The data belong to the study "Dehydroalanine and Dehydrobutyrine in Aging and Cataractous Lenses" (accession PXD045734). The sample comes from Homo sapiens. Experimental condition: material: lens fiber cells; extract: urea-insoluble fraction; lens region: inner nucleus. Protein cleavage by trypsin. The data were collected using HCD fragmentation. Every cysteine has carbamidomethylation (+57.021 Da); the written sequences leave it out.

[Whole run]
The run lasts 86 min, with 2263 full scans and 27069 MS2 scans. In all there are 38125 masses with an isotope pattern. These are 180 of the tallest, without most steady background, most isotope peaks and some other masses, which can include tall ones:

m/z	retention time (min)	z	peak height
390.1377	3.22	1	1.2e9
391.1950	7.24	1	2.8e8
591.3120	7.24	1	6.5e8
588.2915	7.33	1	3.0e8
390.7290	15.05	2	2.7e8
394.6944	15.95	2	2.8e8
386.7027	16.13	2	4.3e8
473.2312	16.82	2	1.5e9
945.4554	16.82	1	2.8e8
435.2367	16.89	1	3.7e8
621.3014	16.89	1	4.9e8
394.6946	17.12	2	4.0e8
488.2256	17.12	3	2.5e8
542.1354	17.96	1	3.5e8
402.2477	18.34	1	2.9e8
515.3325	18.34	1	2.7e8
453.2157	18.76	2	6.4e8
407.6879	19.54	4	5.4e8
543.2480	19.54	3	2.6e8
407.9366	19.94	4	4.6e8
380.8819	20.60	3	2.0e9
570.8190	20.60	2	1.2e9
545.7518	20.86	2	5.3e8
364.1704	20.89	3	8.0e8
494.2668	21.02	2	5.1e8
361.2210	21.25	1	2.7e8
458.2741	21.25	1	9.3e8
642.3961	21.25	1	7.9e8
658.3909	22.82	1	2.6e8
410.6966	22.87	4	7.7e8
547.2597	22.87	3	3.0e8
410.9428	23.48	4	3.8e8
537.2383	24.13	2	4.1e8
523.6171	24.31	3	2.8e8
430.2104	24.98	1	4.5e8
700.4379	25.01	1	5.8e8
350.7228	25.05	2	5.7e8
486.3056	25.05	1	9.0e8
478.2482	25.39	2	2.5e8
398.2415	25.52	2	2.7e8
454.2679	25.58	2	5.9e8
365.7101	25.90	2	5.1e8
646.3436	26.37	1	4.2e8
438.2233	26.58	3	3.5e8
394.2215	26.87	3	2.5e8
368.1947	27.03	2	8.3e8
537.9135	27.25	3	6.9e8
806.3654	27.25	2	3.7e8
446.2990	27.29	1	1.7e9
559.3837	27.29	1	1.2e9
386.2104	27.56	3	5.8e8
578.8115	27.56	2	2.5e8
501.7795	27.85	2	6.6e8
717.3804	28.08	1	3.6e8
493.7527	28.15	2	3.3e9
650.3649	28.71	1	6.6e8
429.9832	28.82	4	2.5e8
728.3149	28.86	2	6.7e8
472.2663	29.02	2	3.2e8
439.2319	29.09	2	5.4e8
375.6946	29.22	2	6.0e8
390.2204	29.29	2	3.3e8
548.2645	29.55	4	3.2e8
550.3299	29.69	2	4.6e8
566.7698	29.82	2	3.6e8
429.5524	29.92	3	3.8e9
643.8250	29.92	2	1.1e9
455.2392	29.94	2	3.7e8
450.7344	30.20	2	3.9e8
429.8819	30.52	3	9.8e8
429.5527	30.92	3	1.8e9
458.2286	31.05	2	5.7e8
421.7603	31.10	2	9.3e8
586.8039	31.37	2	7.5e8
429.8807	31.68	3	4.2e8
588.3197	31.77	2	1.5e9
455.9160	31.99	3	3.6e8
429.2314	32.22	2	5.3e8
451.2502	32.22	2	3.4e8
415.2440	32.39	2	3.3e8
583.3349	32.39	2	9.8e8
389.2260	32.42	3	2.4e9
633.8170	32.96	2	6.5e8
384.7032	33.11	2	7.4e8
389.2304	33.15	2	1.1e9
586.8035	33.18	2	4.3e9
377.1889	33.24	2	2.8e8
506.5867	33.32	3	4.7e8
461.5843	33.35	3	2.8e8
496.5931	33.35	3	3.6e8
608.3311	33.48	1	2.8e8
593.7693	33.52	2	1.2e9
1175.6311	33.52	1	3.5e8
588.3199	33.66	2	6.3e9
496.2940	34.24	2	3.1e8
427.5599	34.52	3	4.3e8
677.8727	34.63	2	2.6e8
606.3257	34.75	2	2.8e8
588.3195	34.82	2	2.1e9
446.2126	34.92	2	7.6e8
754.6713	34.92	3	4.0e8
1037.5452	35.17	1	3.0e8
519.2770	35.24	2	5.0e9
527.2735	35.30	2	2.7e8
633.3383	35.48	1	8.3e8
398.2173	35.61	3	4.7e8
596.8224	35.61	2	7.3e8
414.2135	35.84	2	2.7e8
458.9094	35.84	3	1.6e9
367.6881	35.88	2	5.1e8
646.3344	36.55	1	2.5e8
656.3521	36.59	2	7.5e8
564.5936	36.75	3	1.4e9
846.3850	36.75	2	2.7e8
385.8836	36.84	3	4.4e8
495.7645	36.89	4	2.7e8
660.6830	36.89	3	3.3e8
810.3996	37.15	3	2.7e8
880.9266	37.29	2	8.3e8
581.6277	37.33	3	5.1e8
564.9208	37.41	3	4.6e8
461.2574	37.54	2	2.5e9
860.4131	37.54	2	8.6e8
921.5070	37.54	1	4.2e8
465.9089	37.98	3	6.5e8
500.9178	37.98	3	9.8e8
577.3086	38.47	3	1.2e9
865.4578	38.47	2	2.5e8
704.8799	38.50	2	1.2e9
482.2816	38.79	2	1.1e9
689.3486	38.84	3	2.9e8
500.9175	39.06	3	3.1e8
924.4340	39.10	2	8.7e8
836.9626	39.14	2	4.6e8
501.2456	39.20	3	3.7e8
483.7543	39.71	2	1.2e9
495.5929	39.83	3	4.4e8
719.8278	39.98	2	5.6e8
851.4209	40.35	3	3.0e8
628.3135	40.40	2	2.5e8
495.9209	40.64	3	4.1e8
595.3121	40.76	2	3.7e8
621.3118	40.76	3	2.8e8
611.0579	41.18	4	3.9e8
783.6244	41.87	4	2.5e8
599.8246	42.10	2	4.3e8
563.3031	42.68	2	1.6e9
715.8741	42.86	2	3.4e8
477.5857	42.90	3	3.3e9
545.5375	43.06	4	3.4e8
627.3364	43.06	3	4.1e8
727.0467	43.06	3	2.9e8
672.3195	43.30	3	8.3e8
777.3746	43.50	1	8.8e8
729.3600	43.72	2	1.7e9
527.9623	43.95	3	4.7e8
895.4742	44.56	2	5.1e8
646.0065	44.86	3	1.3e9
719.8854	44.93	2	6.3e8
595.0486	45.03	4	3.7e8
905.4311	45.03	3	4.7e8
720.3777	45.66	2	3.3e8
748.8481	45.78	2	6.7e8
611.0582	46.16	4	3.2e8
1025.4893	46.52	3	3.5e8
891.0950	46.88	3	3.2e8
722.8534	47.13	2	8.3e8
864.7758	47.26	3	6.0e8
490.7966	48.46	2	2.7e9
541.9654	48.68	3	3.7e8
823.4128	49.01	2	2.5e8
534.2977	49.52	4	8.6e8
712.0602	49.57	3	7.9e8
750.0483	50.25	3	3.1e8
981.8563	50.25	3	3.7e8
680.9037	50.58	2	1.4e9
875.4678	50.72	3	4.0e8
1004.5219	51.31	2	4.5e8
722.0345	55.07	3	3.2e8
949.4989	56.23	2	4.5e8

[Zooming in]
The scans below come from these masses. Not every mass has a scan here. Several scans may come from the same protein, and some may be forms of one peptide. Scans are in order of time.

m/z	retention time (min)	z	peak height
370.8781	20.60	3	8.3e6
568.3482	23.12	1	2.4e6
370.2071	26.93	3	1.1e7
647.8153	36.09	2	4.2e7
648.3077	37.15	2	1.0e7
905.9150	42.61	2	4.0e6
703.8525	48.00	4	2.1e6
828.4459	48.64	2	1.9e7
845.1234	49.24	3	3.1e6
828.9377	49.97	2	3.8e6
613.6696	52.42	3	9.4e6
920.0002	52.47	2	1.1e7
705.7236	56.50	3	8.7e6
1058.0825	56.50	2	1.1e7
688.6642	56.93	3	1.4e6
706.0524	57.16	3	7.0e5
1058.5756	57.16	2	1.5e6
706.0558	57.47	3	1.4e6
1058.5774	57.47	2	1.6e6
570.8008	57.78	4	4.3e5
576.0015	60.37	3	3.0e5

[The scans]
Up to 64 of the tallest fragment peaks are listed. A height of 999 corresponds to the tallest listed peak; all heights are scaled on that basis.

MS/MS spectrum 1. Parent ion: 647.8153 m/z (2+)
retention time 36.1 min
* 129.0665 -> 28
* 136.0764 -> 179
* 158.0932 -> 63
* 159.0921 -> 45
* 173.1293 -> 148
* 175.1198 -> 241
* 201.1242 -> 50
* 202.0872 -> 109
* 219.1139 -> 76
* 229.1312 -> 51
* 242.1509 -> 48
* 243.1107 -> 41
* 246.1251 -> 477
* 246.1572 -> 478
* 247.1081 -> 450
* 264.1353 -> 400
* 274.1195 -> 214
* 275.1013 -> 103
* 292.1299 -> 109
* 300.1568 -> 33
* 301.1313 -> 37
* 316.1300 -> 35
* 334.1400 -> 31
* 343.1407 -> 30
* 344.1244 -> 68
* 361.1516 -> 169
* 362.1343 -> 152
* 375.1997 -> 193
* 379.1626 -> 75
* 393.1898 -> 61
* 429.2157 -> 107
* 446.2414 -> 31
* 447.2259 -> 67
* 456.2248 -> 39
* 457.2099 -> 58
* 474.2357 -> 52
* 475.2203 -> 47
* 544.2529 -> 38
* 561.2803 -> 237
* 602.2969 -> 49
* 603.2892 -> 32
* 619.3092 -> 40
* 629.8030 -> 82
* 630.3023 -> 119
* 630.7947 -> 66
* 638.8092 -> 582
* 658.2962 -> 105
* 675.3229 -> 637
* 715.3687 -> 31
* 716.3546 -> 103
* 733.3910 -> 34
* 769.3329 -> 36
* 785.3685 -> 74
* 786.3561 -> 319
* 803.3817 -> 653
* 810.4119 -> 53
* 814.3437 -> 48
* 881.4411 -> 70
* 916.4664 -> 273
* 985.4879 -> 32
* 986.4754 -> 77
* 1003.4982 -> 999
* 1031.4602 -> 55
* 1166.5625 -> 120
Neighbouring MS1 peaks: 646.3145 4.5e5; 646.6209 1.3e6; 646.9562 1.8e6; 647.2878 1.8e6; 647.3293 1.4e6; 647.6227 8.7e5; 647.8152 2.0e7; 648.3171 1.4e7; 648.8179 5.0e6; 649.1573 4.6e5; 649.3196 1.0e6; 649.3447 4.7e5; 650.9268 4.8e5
Best match: QYSLQNWEAR
Est. probability: 0.99
From: Glutathione synthetase (GSS, P48637)
Peak labels:
136.0764 immonium Y
158.0932 y1-NH3
159.0921 immonium W
173.1293 int. SL-CO
175.1198 y1
201.1242 int. SL
229.1312 y2-NH3
242.1509 int. LQ
243.1107 int. QN
246.1572 y2
264.1353 a2
274.1195 b2-H2O
275.1013 b2-NH3
292.1299 b2
301.1313 int. NW
316.1300 int. WE
361.1516 b3-H2O
362.1343 b3-NH3
375.1997 y3
379.1626 b3
393.1898 y6-H2O(2+)
474.2357 b4-H2O
475.2203 b4-NH3
544.2529 y4-NH3
561.2803 y4
602.2969 b5-H2O
638.8092 parent-H2O(2+)
658.2962 y5-NH3
675.3229 y5
785.3685 y6-H2O
786.3561 y6-NH3
803.3817 y6
916.4664 y7
985.4879 y8-H2O
986.4754 y8-NH3
1003.4982 y8
1031.4602 b8-H2O
1166.5625 y9

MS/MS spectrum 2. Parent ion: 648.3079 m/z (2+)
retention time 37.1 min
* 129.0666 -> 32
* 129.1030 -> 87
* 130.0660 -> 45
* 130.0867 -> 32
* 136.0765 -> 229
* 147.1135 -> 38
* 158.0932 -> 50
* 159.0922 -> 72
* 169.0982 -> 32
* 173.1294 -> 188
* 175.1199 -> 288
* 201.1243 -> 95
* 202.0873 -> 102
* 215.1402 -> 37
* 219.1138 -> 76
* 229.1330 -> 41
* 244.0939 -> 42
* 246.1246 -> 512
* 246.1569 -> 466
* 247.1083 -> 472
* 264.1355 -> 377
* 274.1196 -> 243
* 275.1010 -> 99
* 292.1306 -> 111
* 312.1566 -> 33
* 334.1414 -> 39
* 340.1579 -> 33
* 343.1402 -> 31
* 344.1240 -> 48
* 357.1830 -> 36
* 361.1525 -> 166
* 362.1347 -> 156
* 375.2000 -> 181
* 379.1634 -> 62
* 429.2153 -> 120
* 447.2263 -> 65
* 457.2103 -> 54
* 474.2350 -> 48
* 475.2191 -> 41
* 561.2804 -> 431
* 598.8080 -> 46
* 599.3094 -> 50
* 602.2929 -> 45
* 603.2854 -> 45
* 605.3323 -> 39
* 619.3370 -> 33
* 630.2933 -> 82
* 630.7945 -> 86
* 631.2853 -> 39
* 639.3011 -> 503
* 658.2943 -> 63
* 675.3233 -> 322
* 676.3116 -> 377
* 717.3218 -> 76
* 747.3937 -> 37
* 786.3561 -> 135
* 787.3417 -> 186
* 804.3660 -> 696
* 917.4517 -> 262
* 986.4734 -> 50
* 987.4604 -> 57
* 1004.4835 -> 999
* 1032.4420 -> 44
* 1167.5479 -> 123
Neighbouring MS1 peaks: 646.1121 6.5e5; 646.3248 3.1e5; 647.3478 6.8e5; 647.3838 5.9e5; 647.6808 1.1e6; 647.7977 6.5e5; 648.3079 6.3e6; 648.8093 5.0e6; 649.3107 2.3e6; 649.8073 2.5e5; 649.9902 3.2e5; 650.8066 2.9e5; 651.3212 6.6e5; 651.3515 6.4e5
Compared with scan 1, the neutral mass is about 0.99 Da heavier. The peaks in common include that scan's b2, b3, y1, y2, y3 and y4. Moved by the same mass: scan 1's y5 to 676.3116, y6 to 804.3660, y7 to 917.4517, y8 to 1004.4835, y9 to 1167.5479.
Best match: QYSLQN[Deamidated]WEAR
Est. probability: 0.85
Alternative assignments: QYSLQ[Deamidated]NWEAR [0.15]
From: Glutathione synthetase (GSS, P48637)
Peak labels (first sequence):
136.0765 immonium Y
158.0932 y1-NH3
159.0922 immonium W
173.1294 int. SL-CO
175.1199 y1
201.1243 int. SL
229.1330 y2-NH3
244.0939 int. QN[Deamidated]
246.1569 y2
264.1355 a2
274.1196 b2-H2O
275.1010 b2-NH3
292.1306 b2
361.1525 b3-H2O
362.1347 b3-NH3
375.2000 y3
379.1634 b3
474.2350 b4-H2O
475.2191 b4-NH3
561.2804 y4
602.2929 b5-H2O
603.2854 b5-NH3
639.3011 parent-H2O(2+)
658.2943 y5-H2O
676.3116 y5
717.3218 b6-H2O
786.3561 y6-H2O
787.3417 y6-NH3
804.3660 y6
917.4517 y7
986.4734 y8-H2O
987.4604 y8-NH3
1004.4835 y8
1032.4420 b8-H2O
1167.5479 y9

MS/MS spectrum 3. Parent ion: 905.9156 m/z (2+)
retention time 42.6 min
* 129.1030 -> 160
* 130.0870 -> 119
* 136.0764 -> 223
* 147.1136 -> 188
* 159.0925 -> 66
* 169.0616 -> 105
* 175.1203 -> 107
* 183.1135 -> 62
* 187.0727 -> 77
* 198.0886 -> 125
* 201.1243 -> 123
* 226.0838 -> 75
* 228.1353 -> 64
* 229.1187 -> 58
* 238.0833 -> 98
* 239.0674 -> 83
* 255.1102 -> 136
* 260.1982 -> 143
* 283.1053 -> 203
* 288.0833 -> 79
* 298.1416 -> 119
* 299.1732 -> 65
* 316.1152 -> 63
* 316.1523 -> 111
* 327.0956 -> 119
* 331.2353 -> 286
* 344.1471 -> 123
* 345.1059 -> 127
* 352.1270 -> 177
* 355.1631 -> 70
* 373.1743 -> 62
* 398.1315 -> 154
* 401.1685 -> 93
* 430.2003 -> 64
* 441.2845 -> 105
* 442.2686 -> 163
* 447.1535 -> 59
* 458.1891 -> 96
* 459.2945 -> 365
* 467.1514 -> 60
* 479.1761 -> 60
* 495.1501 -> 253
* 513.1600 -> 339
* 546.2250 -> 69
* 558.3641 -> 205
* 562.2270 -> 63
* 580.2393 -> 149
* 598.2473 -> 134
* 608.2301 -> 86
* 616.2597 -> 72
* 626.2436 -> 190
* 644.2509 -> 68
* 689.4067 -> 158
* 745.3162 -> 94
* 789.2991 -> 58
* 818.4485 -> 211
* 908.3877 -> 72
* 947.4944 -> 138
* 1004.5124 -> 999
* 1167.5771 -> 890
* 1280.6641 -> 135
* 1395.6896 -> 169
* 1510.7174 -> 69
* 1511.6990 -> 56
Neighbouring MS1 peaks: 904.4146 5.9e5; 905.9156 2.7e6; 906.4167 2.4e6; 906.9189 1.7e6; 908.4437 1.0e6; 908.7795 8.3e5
Best match: EGGGN[Deamidated]N[Deamidated]LYGEEMVQALK
Est. probability: 0.99
From: Glutathione synthetase (GSS, P48637)
Peak labels:
129.1030 y1-H2O
130.0870 y1-NH3
136.0764 immonium Y
147.1136 y1
169.0616 b2-H2O
187.0727 b2
201.1243 int. N[Deamidated]L-CO
226.0838 b3-H2O
228.1353 int. VQ
229.1187 int. N[Deamidated]L
260.1982 y2
283.1053 b4-H2O
288.0833 int. GN[Deamidated]N[Deamidated]
299.1732 int. VQA
316.1152 int. GEE
331.2353 y3
344.1471 int. N[Deamidated]N[Deamidated]L
345.1059 int. GGN[Deamidated]N[Deamidated]
398.1315 b5-H2O
401.1685 int. GN[Deamidated]N[Deamidated]L
441.2845 y4-H2O
442.2686 y4-NH3
447.1535 int. GEEM
459.2945 y4
479.1761 int. YGEE
513.1600 b6-H2O
558.3641 y5
616.2597 a7
626.2436 b7-H2O
644.2509 b7
689.4067 y6
818.4485 y7
947.4944 y8
1004.5124 y9
1167.5771 y10
1280.6641 y11
1395.6896 y12
1510.7174 y13

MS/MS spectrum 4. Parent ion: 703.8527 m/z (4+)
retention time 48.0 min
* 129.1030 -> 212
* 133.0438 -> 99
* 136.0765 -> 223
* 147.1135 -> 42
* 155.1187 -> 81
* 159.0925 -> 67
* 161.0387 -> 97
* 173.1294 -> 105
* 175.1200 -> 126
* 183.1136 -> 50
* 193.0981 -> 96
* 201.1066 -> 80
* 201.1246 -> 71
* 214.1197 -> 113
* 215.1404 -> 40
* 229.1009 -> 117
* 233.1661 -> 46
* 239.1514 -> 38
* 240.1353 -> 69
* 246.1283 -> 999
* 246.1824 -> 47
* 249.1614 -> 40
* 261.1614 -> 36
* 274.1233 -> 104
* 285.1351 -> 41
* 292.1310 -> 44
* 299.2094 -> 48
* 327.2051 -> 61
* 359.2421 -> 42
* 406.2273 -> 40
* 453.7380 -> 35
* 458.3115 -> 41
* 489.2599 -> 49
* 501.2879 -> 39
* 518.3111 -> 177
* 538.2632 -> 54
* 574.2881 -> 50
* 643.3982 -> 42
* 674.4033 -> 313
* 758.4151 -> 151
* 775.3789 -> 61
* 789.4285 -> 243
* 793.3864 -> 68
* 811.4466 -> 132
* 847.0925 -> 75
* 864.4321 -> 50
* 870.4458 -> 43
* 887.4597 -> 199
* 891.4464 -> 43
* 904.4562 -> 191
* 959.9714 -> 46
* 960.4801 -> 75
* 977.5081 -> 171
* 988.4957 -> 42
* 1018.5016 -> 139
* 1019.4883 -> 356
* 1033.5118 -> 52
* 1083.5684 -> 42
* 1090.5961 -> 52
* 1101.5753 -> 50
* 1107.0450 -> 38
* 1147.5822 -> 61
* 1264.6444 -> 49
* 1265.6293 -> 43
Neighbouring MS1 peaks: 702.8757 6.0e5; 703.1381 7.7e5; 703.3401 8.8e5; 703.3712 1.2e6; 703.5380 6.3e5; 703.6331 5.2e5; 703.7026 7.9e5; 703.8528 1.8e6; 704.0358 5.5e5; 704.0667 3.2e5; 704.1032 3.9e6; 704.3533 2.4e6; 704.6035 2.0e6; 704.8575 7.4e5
Best match: CIGGVIFFHETLYQKDDN[Deamidated]GVPFVR
Est. probability: 0.99
From: Fructose-bisphosphate aldolase C (ALDOC, P09972)
Peak labels:
133.0438 a1
136.0765 immonium Y
175.1200 y1
214.1197 int. GGV
215.1404 int. TL
233.1661 int. IF-CO
246.1283 a2
261.1614 int. IF
274.1233 b2
285.1351 int. FH
292.1310 int. YQ
327.2051 int. IGGV
501.2879 y4-NH3
518.3111 y4
574.2881 y10(2+)
674.4033 y6
789.4285 y7
847.0925 y22(3+)
891.4464 y15(2+)
904.4562 y8
959.9714 y16(2+)
960.4801 y16(2+)+i
1019.4883 y9
1033.5118 y17(2+)
1107.0450 y18(2+)
1147.5822 y10

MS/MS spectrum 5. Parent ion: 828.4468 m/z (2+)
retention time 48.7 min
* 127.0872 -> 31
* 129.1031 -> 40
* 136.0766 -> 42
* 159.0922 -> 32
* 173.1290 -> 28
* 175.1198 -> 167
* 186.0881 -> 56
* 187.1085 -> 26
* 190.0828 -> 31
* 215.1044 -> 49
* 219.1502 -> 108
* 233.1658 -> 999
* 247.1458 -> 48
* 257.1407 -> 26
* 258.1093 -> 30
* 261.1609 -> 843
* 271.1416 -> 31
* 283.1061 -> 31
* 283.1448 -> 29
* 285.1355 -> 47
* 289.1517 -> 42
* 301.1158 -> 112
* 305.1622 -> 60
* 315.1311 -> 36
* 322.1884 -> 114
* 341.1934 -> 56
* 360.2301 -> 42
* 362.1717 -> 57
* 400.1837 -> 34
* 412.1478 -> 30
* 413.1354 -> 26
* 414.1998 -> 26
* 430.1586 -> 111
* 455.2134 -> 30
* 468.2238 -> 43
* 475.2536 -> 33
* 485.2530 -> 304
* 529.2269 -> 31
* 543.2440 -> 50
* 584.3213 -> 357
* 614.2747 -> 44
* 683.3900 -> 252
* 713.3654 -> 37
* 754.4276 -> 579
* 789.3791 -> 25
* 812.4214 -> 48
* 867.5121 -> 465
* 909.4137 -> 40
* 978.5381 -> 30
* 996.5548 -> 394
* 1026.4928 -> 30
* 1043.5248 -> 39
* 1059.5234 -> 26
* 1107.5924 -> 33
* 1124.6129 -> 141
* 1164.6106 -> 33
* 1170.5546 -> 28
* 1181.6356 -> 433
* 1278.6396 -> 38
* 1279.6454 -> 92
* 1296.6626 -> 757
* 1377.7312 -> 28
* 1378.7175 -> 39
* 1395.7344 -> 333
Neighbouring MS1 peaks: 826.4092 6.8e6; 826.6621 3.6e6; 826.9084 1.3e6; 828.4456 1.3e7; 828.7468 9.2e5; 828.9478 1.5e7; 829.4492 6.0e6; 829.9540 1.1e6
Best match: LFVDGQEIAVVYFR
Est. probability: 0.99
From: Glutathione synthetase (GSS, P48637)
Peak labels:
136.0766 immonium Y
175.1198 y1
186.0881 int. GQ
187.1085 int. VD-CO
215.1044 int. VD
219.1502 int. FV-CO
233.1658 a2
247.1458 int. FV
258.1093 int. QE
261.1609 b2
301.1158 int. DGQ
305.1622 y2-NH3
315.1311 int. GQE
322.1884 y2
360.2301 b3
362.1717 int. FVD
400.1837 int. VDGQ
430.1586 int. DGQE
468.2238 y3-NH3
475.2536 b4
485.2530 y3
584.3213 y4
683.3900 y5
754.4276 y6
789.3791 b7
867.5121 y7
978.5381 y8-H2O
996.5548 y8
1107.5924 y9-NH3
1124.6129 y9
1164.6106 y10-NH3
1181.6356 y10
1279.6454 y11-NH3
1296.6626 y11
1377.7312 y12-H2O
1378.7175 y12-NH3
1395.7344 y12

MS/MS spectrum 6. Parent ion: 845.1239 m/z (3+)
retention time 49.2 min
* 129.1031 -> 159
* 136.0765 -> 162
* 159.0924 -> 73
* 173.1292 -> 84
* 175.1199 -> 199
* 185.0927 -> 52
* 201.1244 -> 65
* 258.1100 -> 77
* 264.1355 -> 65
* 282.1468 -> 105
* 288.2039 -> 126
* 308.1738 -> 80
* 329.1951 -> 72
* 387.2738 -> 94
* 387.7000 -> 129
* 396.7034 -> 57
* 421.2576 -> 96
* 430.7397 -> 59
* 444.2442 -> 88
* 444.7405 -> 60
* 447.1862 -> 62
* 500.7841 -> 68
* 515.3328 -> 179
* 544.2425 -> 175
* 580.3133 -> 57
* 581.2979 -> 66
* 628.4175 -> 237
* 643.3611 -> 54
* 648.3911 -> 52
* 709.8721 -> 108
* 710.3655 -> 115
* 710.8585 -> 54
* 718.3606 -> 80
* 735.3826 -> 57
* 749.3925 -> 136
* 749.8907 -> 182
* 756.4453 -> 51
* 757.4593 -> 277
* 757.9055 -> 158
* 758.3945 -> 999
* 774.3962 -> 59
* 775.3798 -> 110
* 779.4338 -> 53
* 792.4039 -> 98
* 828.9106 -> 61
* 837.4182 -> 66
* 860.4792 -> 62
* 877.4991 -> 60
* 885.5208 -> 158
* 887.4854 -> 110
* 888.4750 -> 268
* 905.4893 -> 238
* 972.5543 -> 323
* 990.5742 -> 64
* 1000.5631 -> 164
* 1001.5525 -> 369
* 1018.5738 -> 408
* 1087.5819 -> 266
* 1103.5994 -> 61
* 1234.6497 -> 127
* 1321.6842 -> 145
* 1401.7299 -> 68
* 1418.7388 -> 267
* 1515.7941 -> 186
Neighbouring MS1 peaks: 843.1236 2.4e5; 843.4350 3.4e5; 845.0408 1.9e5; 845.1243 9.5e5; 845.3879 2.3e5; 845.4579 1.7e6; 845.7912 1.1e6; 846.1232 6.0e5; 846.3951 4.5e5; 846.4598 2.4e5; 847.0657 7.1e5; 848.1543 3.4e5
Best match: QQ[Deamidated]LNIHGLLPPSFN[Deamidated]SQEIQVLR
Est. probability: 0.90
Alternative assignments: QQLN[Deamidated]IHGLLPPSFN[Deamidated]SQEIQVLR [0.05]
From: NADP-dependent malic enzyme (ME1, P48163)
Peak labels (first sequence):
175.1199 y1
185.0927 int. PS
258.1100 b2
264.1355 int. PPS-H2O
282.1468 int. PPS
288.2039 y2
308.1738 int. IHG
387.2738 y3
387.7000 b7-H2O(2+)
396.7034 b7(2+)
421.2576 int. IHGL
444.2442 b8-H2O(2+)
500.7841 b9-H2O(2+)
515.3328 y4
544.2425 int. PPSFN[Deamidated]
580.3133 b5-H2O
581.2979 b5-NH3
628.4175 y5
709.8721 y12(2+)
718.3606 b6-NH3
735.3826 b6
749.3925 y13-H2O(2+)
749.8907 y13-NH3(2+)
757.4593 y6
758.3945 y13(2+)
774.3962 b7-H2O
775.3798 b7-NH3
792.4039 b7
877.4991 a8
885.5208 y7
887.4854 b8-H2O
905.4893 b8
972.5543 y8
990.5742 a9
1000.5631 b9-H2O
1001.5525 b9-NH3
1018.5738 b9
1087.5819 y9
1234.6497 y10
1321.6842 y11
1418.7388 y12
1515.7941 y13

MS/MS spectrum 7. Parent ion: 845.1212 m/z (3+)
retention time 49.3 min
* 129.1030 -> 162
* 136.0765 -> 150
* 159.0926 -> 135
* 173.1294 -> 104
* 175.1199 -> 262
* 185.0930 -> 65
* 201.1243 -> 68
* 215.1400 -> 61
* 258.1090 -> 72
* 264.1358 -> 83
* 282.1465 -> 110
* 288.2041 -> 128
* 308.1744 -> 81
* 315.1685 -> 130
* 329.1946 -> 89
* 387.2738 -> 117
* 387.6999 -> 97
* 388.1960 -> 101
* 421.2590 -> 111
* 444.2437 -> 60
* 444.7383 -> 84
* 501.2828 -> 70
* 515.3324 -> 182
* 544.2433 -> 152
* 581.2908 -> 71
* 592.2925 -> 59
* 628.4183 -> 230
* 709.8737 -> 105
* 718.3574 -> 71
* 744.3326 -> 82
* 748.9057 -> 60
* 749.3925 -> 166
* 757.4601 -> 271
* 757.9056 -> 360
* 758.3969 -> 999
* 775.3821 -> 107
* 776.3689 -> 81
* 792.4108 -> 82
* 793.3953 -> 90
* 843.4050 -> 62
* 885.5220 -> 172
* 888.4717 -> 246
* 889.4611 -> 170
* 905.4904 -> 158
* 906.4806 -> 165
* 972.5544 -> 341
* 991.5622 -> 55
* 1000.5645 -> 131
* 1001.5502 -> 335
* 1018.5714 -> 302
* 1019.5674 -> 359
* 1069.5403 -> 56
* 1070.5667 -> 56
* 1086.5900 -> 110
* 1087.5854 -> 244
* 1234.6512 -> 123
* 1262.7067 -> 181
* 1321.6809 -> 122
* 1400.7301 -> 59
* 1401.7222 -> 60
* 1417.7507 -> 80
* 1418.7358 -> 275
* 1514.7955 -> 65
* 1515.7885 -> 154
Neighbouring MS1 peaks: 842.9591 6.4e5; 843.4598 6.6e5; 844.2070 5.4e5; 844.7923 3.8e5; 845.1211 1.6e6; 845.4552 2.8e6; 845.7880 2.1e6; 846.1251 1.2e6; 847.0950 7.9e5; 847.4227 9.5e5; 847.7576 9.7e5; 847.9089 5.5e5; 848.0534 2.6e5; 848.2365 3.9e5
Same precursor as scan 6 and at about the same time. The peaks in common include that scan's y8, y9, y10, y11, y12, y12(2+), y13 and y13(2+).
Best match: QQ[Deamidated]LNIHGLLPPSFN[Deamidated]SQEIQVLR
Est. probability: 0.90
Alternative assignments: QQLN[Deamidated]IHGLLPPSFN[Deamidated]SQEIQVLR [0.10]
From: NADP-dependent malic enzyme (ME1, P48163)
Peak labels (first sequence):
175.1199 y1
185.0930 int. PS
258.1090 b2
264.1358 int. PPS-H2O
282.1465 int. PPS
288.2041 y2
308.1744 int. IHG
387.2738 y3
387.6999 b7-H2O(2+)
388.1960 b7-NH3(2+)
421.2590 int. IHGL
444.2437 b8-H2O(2+)
444.7383 b8-NH3(2+)
501.2828 b9-NH3(2+)
515.3324 y4
544.2433 int. PPSFN[Deamidated]
581.2908 b5-NH3
628.4183 y5
709.8737 y12(2+)
718.3574 b6-NH3
749.3925 y13-H2O(2+)
757.4601 y6
758.3969 y13(2+)
775.3821 b7-NH3
792.4108 b7
885.5220 y7
905.4904 b8
972.5544 y8
1000.5645 b9-H2O
1001.5502 b9-NH3
1018.5714 b9
1019.5674 b9+i
1087.5854 y9
1234.6512 y10
1321.6809 y11
1400.7301 y12-H2O
1401.7222 y12-H2O+i
1418.7358 y12
1515.7885 y13

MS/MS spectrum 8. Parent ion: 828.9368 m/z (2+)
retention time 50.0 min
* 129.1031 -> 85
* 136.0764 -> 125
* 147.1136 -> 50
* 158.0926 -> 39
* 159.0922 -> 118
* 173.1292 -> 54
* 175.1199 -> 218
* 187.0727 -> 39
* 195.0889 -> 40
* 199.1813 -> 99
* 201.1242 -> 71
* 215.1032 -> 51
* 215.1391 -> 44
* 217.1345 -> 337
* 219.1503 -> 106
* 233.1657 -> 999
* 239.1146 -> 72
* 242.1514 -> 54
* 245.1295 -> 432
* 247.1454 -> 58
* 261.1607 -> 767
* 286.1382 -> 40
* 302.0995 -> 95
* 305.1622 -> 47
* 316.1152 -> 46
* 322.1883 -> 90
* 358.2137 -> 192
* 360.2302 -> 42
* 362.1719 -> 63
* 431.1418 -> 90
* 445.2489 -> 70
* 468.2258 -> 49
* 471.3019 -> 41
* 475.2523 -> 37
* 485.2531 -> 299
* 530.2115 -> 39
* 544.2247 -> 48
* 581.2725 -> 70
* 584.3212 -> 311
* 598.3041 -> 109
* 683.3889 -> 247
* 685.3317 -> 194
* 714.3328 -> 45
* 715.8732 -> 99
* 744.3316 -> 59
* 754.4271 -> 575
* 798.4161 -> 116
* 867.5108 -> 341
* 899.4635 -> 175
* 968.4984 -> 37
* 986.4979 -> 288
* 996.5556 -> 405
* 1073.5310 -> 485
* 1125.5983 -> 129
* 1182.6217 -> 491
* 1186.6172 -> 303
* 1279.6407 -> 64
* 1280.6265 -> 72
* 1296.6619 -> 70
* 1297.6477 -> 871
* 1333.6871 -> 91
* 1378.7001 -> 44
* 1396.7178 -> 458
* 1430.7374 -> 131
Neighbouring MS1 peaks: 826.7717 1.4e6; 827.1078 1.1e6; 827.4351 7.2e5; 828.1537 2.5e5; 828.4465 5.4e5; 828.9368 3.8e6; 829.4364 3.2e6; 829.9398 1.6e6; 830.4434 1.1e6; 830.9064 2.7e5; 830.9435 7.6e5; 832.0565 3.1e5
Compared with scan 5, this peptide measures about 0.98 Da heavier. The peaks in common include scan 5's y1, y2, y3, y4, y5, y6, y7 and y8. Moved by the same mass: scan 5's y9 to 1125.5983, y10 to 1182.6217, y11 to 1297.6477, y12 to 1396.7178.
Best match: LFVDGQ[Deamidated]EIAVVYFR
Est. probability: 0.99
From: Glutathione synthetase (GSS, P48637)
Peak labels:
136.0764 immonium Y
158.0926 y1-NH3
175.1199 y1
187.0727 int. GQ[Deamidated]
215.1032 int. VD
219.1503 int. FV-CO
233.1657 a2
247.1454 int. FV
261.1607 b2
302.0995 int. DGQ[Deamidated]
305.1622 y2-NH3
316.1152 int. GQ[Deamidated]E
322.1883 y2
360.2302 b3
362.1719 int. FVD
431.1418 int. DGQ[Deamidated]E
468.2258 y3-NH3
475.2523 b4
485.2531 y3
584.3212 y4
683.3889 y5
754.4271 y6
867.5108 y7
996.5556 y8
1125.5983 y9
1182.6217 y10
1279.6407 y11-H2O
1280.6265 y11-NH3
1297.6477 y11
1378.7001 y12-H2O
1396.7178 y12

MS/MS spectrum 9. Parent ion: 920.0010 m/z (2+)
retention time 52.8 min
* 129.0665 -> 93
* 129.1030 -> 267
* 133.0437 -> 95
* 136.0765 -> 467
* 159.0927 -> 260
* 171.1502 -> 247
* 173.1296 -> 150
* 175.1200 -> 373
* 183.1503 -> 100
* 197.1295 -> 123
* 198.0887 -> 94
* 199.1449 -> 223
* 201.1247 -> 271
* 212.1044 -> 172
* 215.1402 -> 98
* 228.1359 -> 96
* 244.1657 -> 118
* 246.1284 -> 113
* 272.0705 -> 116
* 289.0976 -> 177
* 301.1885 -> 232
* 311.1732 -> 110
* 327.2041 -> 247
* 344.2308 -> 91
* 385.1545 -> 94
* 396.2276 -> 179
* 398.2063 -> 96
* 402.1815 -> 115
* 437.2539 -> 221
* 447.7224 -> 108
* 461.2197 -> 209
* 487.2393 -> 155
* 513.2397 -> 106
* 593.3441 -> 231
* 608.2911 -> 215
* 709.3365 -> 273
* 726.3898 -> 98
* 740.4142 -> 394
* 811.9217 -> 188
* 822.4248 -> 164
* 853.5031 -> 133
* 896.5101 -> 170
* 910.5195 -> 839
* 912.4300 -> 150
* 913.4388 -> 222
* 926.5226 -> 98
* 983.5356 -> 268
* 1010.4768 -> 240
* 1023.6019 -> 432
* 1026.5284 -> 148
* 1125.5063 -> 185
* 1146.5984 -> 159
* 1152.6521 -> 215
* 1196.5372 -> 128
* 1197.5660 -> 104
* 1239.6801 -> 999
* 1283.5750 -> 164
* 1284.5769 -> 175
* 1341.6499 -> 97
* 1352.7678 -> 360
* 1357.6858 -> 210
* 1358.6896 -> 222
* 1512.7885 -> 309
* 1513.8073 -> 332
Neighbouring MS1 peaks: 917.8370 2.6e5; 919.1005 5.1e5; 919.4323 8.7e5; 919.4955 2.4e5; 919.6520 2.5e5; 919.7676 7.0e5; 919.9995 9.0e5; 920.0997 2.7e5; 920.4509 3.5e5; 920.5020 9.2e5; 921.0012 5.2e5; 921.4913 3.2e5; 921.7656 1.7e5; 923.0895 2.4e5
Best match: VVQCISELGIFGVYVR
Est. probability: 0.99
From: Glutathione synthetase (GSS, P48637)
Peak labels:
133.0437 immonium C(cam)
136.0765 immonium Y
171.1502 a2
173.1296 int. IS-CO
175.1200 y1
199.1449 b2
201.1247 int. IS
228.1359 int. VQ
289.0976 int. QC
327.2041 b3
402.1815 int. QCI
437.2539 y3
487.2393 b4
593.3441 y5
740.4142 y6
811.9217 y14-H2O(2+)
853.5031 y7
910.5195 y8
1023.6019 y9
1152.6521 y10
1239.6801 y11
1352.7678 y12
1512.7885 y13

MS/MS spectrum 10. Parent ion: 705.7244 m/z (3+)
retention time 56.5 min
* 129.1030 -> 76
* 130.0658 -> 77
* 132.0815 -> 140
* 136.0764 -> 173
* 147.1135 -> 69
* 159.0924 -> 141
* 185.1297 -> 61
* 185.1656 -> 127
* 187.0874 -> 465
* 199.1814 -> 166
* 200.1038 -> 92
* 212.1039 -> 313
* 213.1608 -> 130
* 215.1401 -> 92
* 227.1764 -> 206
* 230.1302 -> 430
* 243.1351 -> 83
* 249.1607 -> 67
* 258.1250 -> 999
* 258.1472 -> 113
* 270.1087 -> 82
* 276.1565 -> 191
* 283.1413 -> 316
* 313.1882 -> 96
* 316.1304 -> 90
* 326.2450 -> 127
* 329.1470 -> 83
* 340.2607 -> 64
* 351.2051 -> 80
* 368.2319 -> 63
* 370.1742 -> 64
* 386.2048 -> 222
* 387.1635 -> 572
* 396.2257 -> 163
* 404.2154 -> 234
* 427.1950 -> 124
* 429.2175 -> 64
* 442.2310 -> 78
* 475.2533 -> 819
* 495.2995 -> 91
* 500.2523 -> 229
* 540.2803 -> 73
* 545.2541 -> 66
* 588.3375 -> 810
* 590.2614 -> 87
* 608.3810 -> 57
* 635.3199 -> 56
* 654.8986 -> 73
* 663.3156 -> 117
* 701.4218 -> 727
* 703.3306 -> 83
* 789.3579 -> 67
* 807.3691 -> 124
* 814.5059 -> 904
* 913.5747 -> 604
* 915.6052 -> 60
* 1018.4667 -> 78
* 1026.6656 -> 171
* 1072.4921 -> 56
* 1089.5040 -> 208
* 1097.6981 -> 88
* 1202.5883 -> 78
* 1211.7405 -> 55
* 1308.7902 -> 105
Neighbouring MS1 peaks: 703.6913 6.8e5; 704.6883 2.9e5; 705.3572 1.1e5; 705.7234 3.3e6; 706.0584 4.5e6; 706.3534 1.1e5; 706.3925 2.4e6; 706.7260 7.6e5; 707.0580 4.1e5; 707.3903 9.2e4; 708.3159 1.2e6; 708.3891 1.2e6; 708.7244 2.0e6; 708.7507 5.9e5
Best match: AWELYGSPNALVLLIAQEK
Est. probability: 0.99
From: Glutathione synthetase (GSS, P48637)
Peak labels:
129.1030 y1-H2O
136.0764 immonium Y
147.1135 y1
159.0924 immonium W
185.1297 int. AL
185.1656 int. LV-CO
199.1814 int. LL-CO
200.1038 int. AQ
212.1039 int. PN
213.1608 int. LV
215.1401 int. EL-CO
227.1764 int. LL
230.1302 a2
243.1351 int. EL
258.1250 b2
258.1472 y2-H2O
276.1565 y2
283.1413 int. PNA
313.1882 int. IAQ
316.1304 int. WE
326.2450 int. LVL
329.1470 int. AQE
340.2607 int. LLI
370.1742 int. SPNA
386.2048 y3-H2O
387.1635 b3
396.2257 int. PNAL
404.2154 y3
429.2175 int. WEL
442.2310 int. IAQE
475.2533 y4
500.2523 b4
588.3375 y5
608.3810 int. PNALVL
635.3199 a5
654.8986 y12(2+)
663.3156 b5
701.4218 y6
789.3579 b7-H2O
807.3691 b7
814.5059 y7
913.5747 y8
1018.4667 b9
1026.6656 y9
1089.5040 b10
1097.6981 y10
1202.5883 b11
1211.7405 y11
1308.7902 y12

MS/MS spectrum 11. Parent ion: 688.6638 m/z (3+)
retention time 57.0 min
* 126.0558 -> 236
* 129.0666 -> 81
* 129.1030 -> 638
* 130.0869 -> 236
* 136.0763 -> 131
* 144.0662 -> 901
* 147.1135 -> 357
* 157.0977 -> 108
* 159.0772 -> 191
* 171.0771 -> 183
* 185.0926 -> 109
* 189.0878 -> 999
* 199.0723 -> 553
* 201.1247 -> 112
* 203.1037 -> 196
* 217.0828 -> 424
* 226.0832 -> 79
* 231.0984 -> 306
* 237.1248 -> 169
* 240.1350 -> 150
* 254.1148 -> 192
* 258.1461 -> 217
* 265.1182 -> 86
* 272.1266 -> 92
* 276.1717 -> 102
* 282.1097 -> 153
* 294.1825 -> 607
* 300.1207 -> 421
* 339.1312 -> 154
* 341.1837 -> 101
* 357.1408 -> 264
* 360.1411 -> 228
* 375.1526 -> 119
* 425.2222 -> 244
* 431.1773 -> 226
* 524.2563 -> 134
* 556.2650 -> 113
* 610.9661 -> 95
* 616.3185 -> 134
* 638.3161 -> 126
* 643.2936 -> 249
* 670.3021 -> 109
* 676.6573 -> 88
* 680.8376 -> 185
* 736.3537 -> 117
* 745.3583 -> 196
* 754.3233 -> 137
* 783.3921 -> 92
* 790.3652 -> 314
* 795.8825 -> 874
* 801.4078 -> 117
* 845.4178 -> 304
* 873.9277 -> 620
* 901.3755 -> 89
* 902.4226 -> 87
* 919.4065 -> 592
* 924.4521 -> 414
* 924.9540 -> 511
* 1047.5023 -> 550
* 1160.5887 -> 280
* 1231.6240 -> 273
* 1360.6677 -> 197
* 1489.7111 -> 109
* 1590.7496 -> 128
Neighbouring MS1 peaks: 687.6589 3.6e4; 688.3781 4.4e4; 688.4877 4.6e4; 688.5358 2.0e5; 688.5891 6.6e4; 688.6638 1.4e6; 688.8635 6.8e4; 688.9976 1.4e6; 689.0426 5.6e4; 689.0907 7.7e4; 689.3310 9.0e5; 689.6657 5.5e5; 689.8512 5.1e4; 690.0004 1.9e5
Best match: N[Deamidated]TTGVTEEALKEFSMMFK
Est. probability: 0.95
From: Spectrin alpha chain, non-erythrocytic 1 (SPTAN1, Q13813)
Peak labels:
129.1030 y1-H2O
130.0869 y1-NH3
147.1135 y1
157.0977 int. GV
159.0772 int. TG
185.0926 int. TT-H2O
189.0878 a2
199.0723 b2-H2O
201.1247 int. VT
203.1037 int. TT
217.0828 b2
231.0984 int. TE
240.1350 int. KE-H2O
258.1461 int. KE
276.1717 y2-H2O
294.1825 y2
300.1207 b3-H2O
357.1408 b4-H2O
360.1411 int. TEE
375.1526 b4
425.2222 y3
431.1773 int. TEEA
524.2563 y8(2+)
556.2650 y4
616.3185 y10(2+)
643.2936 y5
680.8376 y11(2+)
736.3537 y12-H2O(2+)
745.3583 y12(2+)
790.3652 y6
795.8825 y13(2+)
845.4178 y14(2+)
873.9277 y15(2+)
919.4065 y7
924.4521 y16(2+)
924.9540 y16(2+)+i
1047.5023 y8
1160.5887 y9
1231.6240 y10
1360.6677 y11
1489.7111 y12
1590.7496 y13

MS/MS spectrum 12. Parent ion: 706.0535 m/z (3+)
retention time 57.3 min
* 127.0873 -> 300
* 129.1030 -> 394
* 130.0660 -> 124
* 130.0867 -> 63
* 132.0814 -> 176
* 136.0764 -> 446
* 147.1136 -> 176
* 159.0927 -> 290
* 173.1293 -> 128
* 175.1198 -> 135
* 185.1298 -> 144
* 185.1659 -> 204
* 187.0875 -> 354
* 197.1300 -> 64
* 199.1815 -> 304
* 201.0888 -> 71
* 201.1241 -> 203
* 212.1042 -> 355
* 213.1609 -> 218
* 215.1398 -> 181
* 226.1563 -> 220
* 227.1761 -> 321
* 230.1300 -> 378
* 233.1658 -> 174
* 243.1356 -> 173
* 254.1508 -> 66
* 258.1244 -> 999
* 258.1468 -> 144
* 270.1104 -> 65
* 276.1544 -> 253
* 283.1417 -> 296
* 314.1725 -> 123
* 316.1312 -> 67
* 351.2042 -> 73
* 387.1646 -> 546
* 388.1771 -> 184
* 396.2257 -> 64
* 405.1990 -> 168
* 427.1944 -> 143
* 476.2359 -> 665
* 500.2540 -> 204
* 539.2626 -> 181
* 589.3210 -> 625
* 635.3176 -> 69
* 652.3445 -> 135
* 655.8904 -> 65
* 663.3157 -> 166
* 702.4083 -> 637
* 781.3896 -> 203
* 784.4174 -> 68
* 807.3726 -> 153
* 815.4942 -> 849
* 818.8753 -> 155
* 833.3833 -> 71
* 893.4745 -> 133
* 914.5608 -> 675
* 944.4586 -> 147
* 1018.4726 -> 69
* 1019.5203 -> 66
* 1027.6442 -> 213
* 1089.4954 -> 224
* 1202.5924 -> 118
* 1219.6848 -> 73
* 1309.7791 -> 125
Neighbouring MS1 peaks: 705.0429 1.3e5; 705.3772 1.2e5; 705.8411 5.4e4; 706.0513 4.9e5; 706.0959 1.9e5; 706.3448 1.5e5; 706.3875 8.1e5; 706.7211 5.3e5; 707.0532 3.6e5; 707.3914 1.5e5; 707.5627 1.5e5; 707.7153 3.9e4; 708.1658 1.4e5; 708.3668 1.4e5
Against scan 10, this peptide measures about 0.99 Da heavier. Shared peaks include scan 10's b4, b5, b7, b9, b10, b11, y1 and y2. Shifted by that mass: scan 10's y3 to 405.1990, y4 to 476.2359, y5 to 589.3210, y6 to 702.4083, y7 to 815.4942.
Best match: AWELYGSPNALVLLIAQ[Deamidated]EK
Est. probability: 0.99
From: Glutathione synthetase (GSS, P48637)
Peak labels:
129.1030 y1-H2O
130.0660 y2-NH3(2+)
130.0867 y1-NH3
136.0764 immonium Y
147.1136 y1
159.0927 immonium W
185.1298 int. AL
185.1659 int. LV-CO
199.1815 int. LL-CO
201.0888 int. AQ[Deamidated]
212.1042 int. PN
213.1609 int. LV
215.1398 int. EL-CO
227.1761 int. LL
230.1300 a2
243.1356 int. EL
258.1244 b2
258.1468 y2-H2O
276.1544 y2
283.1417 int. PNA
314.1725 int. IAQ[Deamidated]
316.1312 int. WE
387.1646 b3
388.1771 y3-NH3
396.2257 int. PNAL
405.1990 y3
476.2359 y4
500.2540 b4
589.3210 y5
635.3176 a5
663.3157 b5
702.4083 y6
807.3726 b7
815.4942 y7
914.5608 y8
1018.4726 b9
1027.6442 y9
1089.4954 b10
1202.5924 b11
1309.7791 y12

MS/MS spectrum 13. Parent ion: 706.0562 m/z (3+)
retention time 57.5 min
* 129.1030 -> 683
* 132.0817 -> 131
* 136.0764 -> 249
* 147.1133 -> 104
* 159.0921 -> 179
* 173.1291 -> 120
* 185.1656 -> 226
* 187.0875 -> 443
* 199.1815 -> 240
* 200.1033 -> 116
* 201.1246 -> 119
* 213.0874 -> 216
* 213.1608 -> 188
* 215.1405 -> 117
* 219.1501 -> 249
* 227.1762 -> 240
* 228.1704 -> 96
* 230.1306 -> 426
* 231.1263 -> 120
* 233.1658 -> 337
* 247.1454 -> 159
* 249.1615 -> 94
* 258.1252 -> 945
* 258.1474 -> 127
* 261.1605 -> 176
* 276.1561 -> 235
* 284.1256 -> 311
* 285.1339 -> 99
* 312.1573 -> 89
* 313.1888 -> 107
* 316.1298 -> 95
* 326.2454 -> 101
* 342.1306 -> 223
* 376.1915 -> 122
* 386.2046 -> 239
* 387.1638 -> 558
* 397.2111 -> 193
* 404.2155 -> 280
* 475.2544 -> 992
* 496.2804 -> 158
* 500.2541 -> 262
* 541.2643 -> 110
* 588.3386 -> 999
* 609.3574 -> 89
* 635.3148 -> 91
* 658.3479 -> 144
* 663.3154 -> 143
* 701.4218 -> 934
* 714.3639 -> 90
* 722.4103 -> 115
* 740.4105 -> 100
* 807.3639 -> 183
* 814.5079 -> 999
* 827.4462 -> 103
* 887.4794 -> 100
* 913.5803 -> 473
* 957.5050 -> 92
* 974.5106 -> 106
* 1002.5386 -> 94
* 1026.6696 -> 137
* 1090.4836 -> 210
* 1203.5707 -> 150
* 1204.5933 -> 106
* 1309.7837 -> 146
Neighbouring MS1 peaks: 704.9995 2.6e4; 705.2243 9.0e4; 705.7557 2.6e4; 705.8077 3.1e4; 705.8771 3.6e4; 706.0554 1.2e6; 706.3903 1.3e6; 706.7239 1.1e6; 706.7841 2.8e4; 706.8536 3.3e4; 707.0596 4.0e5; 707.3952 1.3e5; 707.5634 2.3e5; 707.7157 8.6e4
The same precursor as scan 12 and at about the same time. A modification may sit on another residue here, which would move the fragments between the two sites. Recurring here: scan 12's b2, b3, b4, b5, b7, y1, y2 and y12.
Best match: AWELYGSPN[Deamidated]ALVLLIAQEK
Est. probability: 0.85
Alternative assignments: anything else [0.15]
From: Glutathione synthetase (GSS, P48637)
Peak labels:
129.1030 y1-H2O
136.0764 immonium Y
147.1133 y1
159.0921 immonium W
185.1656 int. LV-CO
199.1815 int. LL-CO
200.1033 int. AQ
213.0874 int. PN[Deamidated]
213.1608 int. LV
227.1762 int. LL
230.1306 a2
258.1252 b2
258.1474 y2-H2O
276.1561 y2
284.1256 int. PN[Deamidated]A
313.1888 int. IAQ
316.1298 int. WE
326.2454 int. LVL
386.2046 y3-H2O
387.1638 b3
397.2111 int. PN[Deamidated]AL
404.2155 y3
475.2544 y4
496.2804 int. PN[Deamidated]ALV
500.2541 b4
588.3386 y5
663.3154 b5
701.4218 y6
807.3639 b7
814.5079 y7
913.5803 y8
1026.6696 y9
1090.4836 b10
1203.5707 b11
1309.7837 y12

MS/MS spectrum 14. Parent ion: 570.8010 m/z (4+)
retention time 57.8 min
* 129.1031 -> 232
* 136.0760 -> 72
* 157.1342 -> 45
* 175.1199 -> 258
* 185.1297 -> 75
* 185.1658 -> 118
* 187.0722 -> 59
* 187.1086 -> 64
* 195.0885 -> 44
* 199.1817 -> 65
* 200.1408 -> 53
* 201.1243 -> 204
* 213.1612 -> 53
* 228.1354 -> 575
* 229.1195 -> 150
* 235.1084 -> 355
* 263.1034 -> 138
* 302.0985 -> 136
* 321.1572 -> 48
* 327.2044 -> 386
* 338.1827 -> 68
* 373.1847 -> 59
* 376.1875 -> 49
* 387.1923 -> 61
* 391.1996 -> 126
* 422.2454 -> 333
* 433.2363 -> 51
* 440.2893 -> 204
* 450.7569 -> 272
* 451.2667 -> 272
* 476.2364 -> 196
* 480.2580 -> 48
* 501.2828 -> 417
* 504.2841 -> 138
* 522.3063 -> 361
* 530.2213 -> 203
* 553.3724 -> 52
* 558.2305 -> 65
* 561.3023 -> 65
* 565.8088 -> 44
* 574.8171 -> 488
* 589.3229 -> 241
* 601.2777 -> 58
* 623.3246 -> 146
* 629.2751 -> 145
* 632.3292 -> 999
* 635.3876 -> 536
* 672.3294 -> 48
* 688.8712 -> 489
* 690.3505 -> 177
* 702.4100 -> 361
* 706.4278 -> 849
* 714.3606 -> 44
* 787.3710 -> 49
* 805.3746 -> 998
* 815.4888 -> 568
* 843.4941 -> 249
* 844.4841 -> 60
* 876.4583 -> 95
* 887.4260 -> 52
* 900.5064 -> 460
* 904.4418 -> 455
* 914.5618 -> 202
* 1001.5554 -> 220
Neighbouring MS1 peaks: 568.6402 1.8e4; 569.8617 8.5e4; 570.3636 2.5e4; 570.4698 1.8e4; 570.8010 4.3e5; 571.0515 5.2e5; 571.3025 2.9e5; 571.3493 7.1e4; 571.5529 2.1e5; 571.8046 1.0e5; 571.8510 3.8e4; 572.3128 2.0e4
Best match: KFDLGQ[Deamidated]DVIDFTGHALALYR
Est. probability: 0.98
From: Rab GDP dissociation inhibitor beta (GDI2, P50395) (or a close relative)
Peak labels:
136.0760 immonium Y
157.1342 int. AL-CO
175.1199 y1
185.1297 int. AL
185.1658 int. VI-CO
187.0722 int. GQ[Deamidated]
195.0885 int. GH
201.1243 int. DL-CO
213.1612 int. VI
229.1195 int. DL
235.1084 int. FD-CO
263.1034 int. FD
302.0985 int. GQ[Deamidated]D
321.1572 y2-NH3
338.1827 y2
373.1847 b3-H2O
376.1875 int. FDL
391.1996 b3
422.2454 y7(2+)
450.7569 y8(2+)
451.2667 y3
501.2828 y9(2+)
504.2841 b4
522.3063 y4
561.3023 b5
565.8088 y10-H2O(2+)
574.8171 y10(2+)
623.3246 y11-H2O(2+)
632.3292 y11(2+)
635.3876 y5
672.3294 b6-H2O
688.8712 y12(2+)
690.3505 b6
706.4278 y6
787.3710 b7-H2O
805.3746 b7
843.4941 y7
887.4260 b8-NH3
900.5064 y8
904.4418 b8
1001.5554 y9

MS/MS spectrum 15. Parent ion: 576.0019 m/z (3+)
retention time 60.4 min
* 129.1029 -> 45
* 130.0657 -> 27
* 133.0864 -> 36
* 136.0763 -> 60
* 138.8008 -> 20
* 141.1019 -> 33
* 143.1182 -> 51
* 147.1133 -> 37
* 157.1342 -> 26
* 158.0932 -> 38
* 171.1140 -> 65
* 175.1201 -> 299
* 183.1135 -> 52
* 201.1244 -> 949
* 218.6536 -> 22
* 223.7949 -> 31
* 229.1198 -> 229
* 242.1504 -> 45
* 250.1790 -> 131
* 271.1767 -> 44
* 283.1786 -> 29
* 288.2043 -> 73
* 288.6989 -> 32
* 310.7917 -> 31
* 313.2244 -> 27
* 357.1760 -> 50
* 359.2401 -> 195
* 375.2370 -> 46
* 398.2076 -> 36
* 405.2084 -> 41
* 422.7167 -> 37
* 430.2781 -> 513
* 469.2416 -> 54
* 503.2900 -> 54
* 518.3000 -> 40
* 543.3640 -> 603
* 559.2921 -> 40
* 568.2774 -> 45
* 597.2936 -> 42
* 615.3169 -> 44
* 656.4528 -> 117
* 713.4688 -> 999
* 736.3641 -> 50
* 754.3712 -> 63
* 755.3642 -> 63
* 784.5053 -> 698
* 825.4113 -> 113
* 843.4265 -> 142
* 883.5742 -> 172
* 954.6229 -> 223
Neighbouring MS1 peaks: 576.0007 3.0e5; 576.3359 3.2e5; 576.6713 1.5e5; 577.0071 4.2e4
Best match: DIQGTASVAVAGLLAALR
Est. probability: 0.99
From: NADP-dependent malic enzyme (ME1, P48163) (or a close relative)
Peak labels:
143.1182 int. VA-CO
158.0932 y1-NH3
171.1140 int. VA
175.1201 y1
201.1244 a2
229.1198 b2
242.1504 int. IQ
271.1767 y2-NH3
288.2043 y2
357.1760 b3
359.2401 y3
430.2781 y4
543.3640 y5
568.2774 b6-H2O
656.4528 y6
713.4688 y7
754.3712 b8-H2O
755.3642 b8-NH3
784.5053 y8
825.4113 b9-H2O
843.4265 b9
883.5742 y9
954.6229 y10

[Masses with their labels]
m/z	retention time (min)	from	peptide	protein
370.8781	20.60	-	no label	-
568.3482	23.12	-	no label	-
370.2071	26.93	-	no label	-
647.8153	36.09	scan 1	QYSLQNWEAR	GSS
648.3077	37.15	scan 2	QYSLQN[Deamidated]WEAR (site uncertain)	GSS
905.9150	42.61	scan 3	EGGGN[Deamidated]N[Deamidated]LYGEEMVQALK	GSS
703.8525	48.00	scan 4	CIGGVIFFHETLYQKDDN[Deamidated]GVPFVR	ALDOC
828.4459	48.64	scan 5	LFVDGQEIAVVYFR	GSS
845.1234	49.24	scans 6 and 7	QQ[Deamidated]LNIHGLLPPSFN[Deamidated]SQEIQVLR (site uncertain)	ME1
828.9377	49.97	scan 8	LFVDGQ[Deamidated]EIAVVYFR	GSS
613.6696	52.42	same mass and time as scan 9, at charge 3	VVQCISELGIFGVYVR	GSS
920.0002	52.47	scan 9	VVQCISELGIFGVYVR	GSS
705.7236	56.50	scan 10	AWELYGSPNALVLLIAQEK	GSS
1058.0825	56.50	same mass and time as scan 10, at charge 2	AWELYGSPNALVLLIAQEK	GSS
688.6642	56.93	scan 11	N[Deamidated]TTGVTEEALKEFSMMFK	SPTAN1
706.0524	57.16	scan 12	AWELYGSPNALVLLIAQ[Deamidated]EK	GSS
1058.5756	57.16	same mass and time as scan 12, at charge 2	AWELYGSPNALVLLIAQ[Deamidated]EK	GSS
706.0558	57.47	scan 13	AWELYGSPN[Deamidated]ALVLLIAQEK	GSS
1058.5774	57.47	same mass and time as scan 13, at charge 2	AWELYGSPN[Deamidated]ALVLLIAQEK	GSS
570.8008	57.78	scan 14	KFDLGQ[Deamidated]DVIDFTGHALALYR	GDI2 (or a close relative)
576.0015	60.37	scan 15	DIQGTASVAVAGLLAALR	ME1 (or a close relative)

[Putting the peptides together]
- Scans 1, 2, 3, 5, 8, 9, 10, 12 and 13: 5 peptides of Glutathione synthetase (GSS, P48637). These scans cover residues 195-213, 254-267, 274-283, 368-384 and 419-434 of its 474 residues.
- Scans 6, 7 and 15: 2 peptides of NADP-dependent malic enzyme (ME1, P48163). These scans cover residues 36-57 and 269-286 of its 572 residues. 1 of the peptides could also come from a close relative.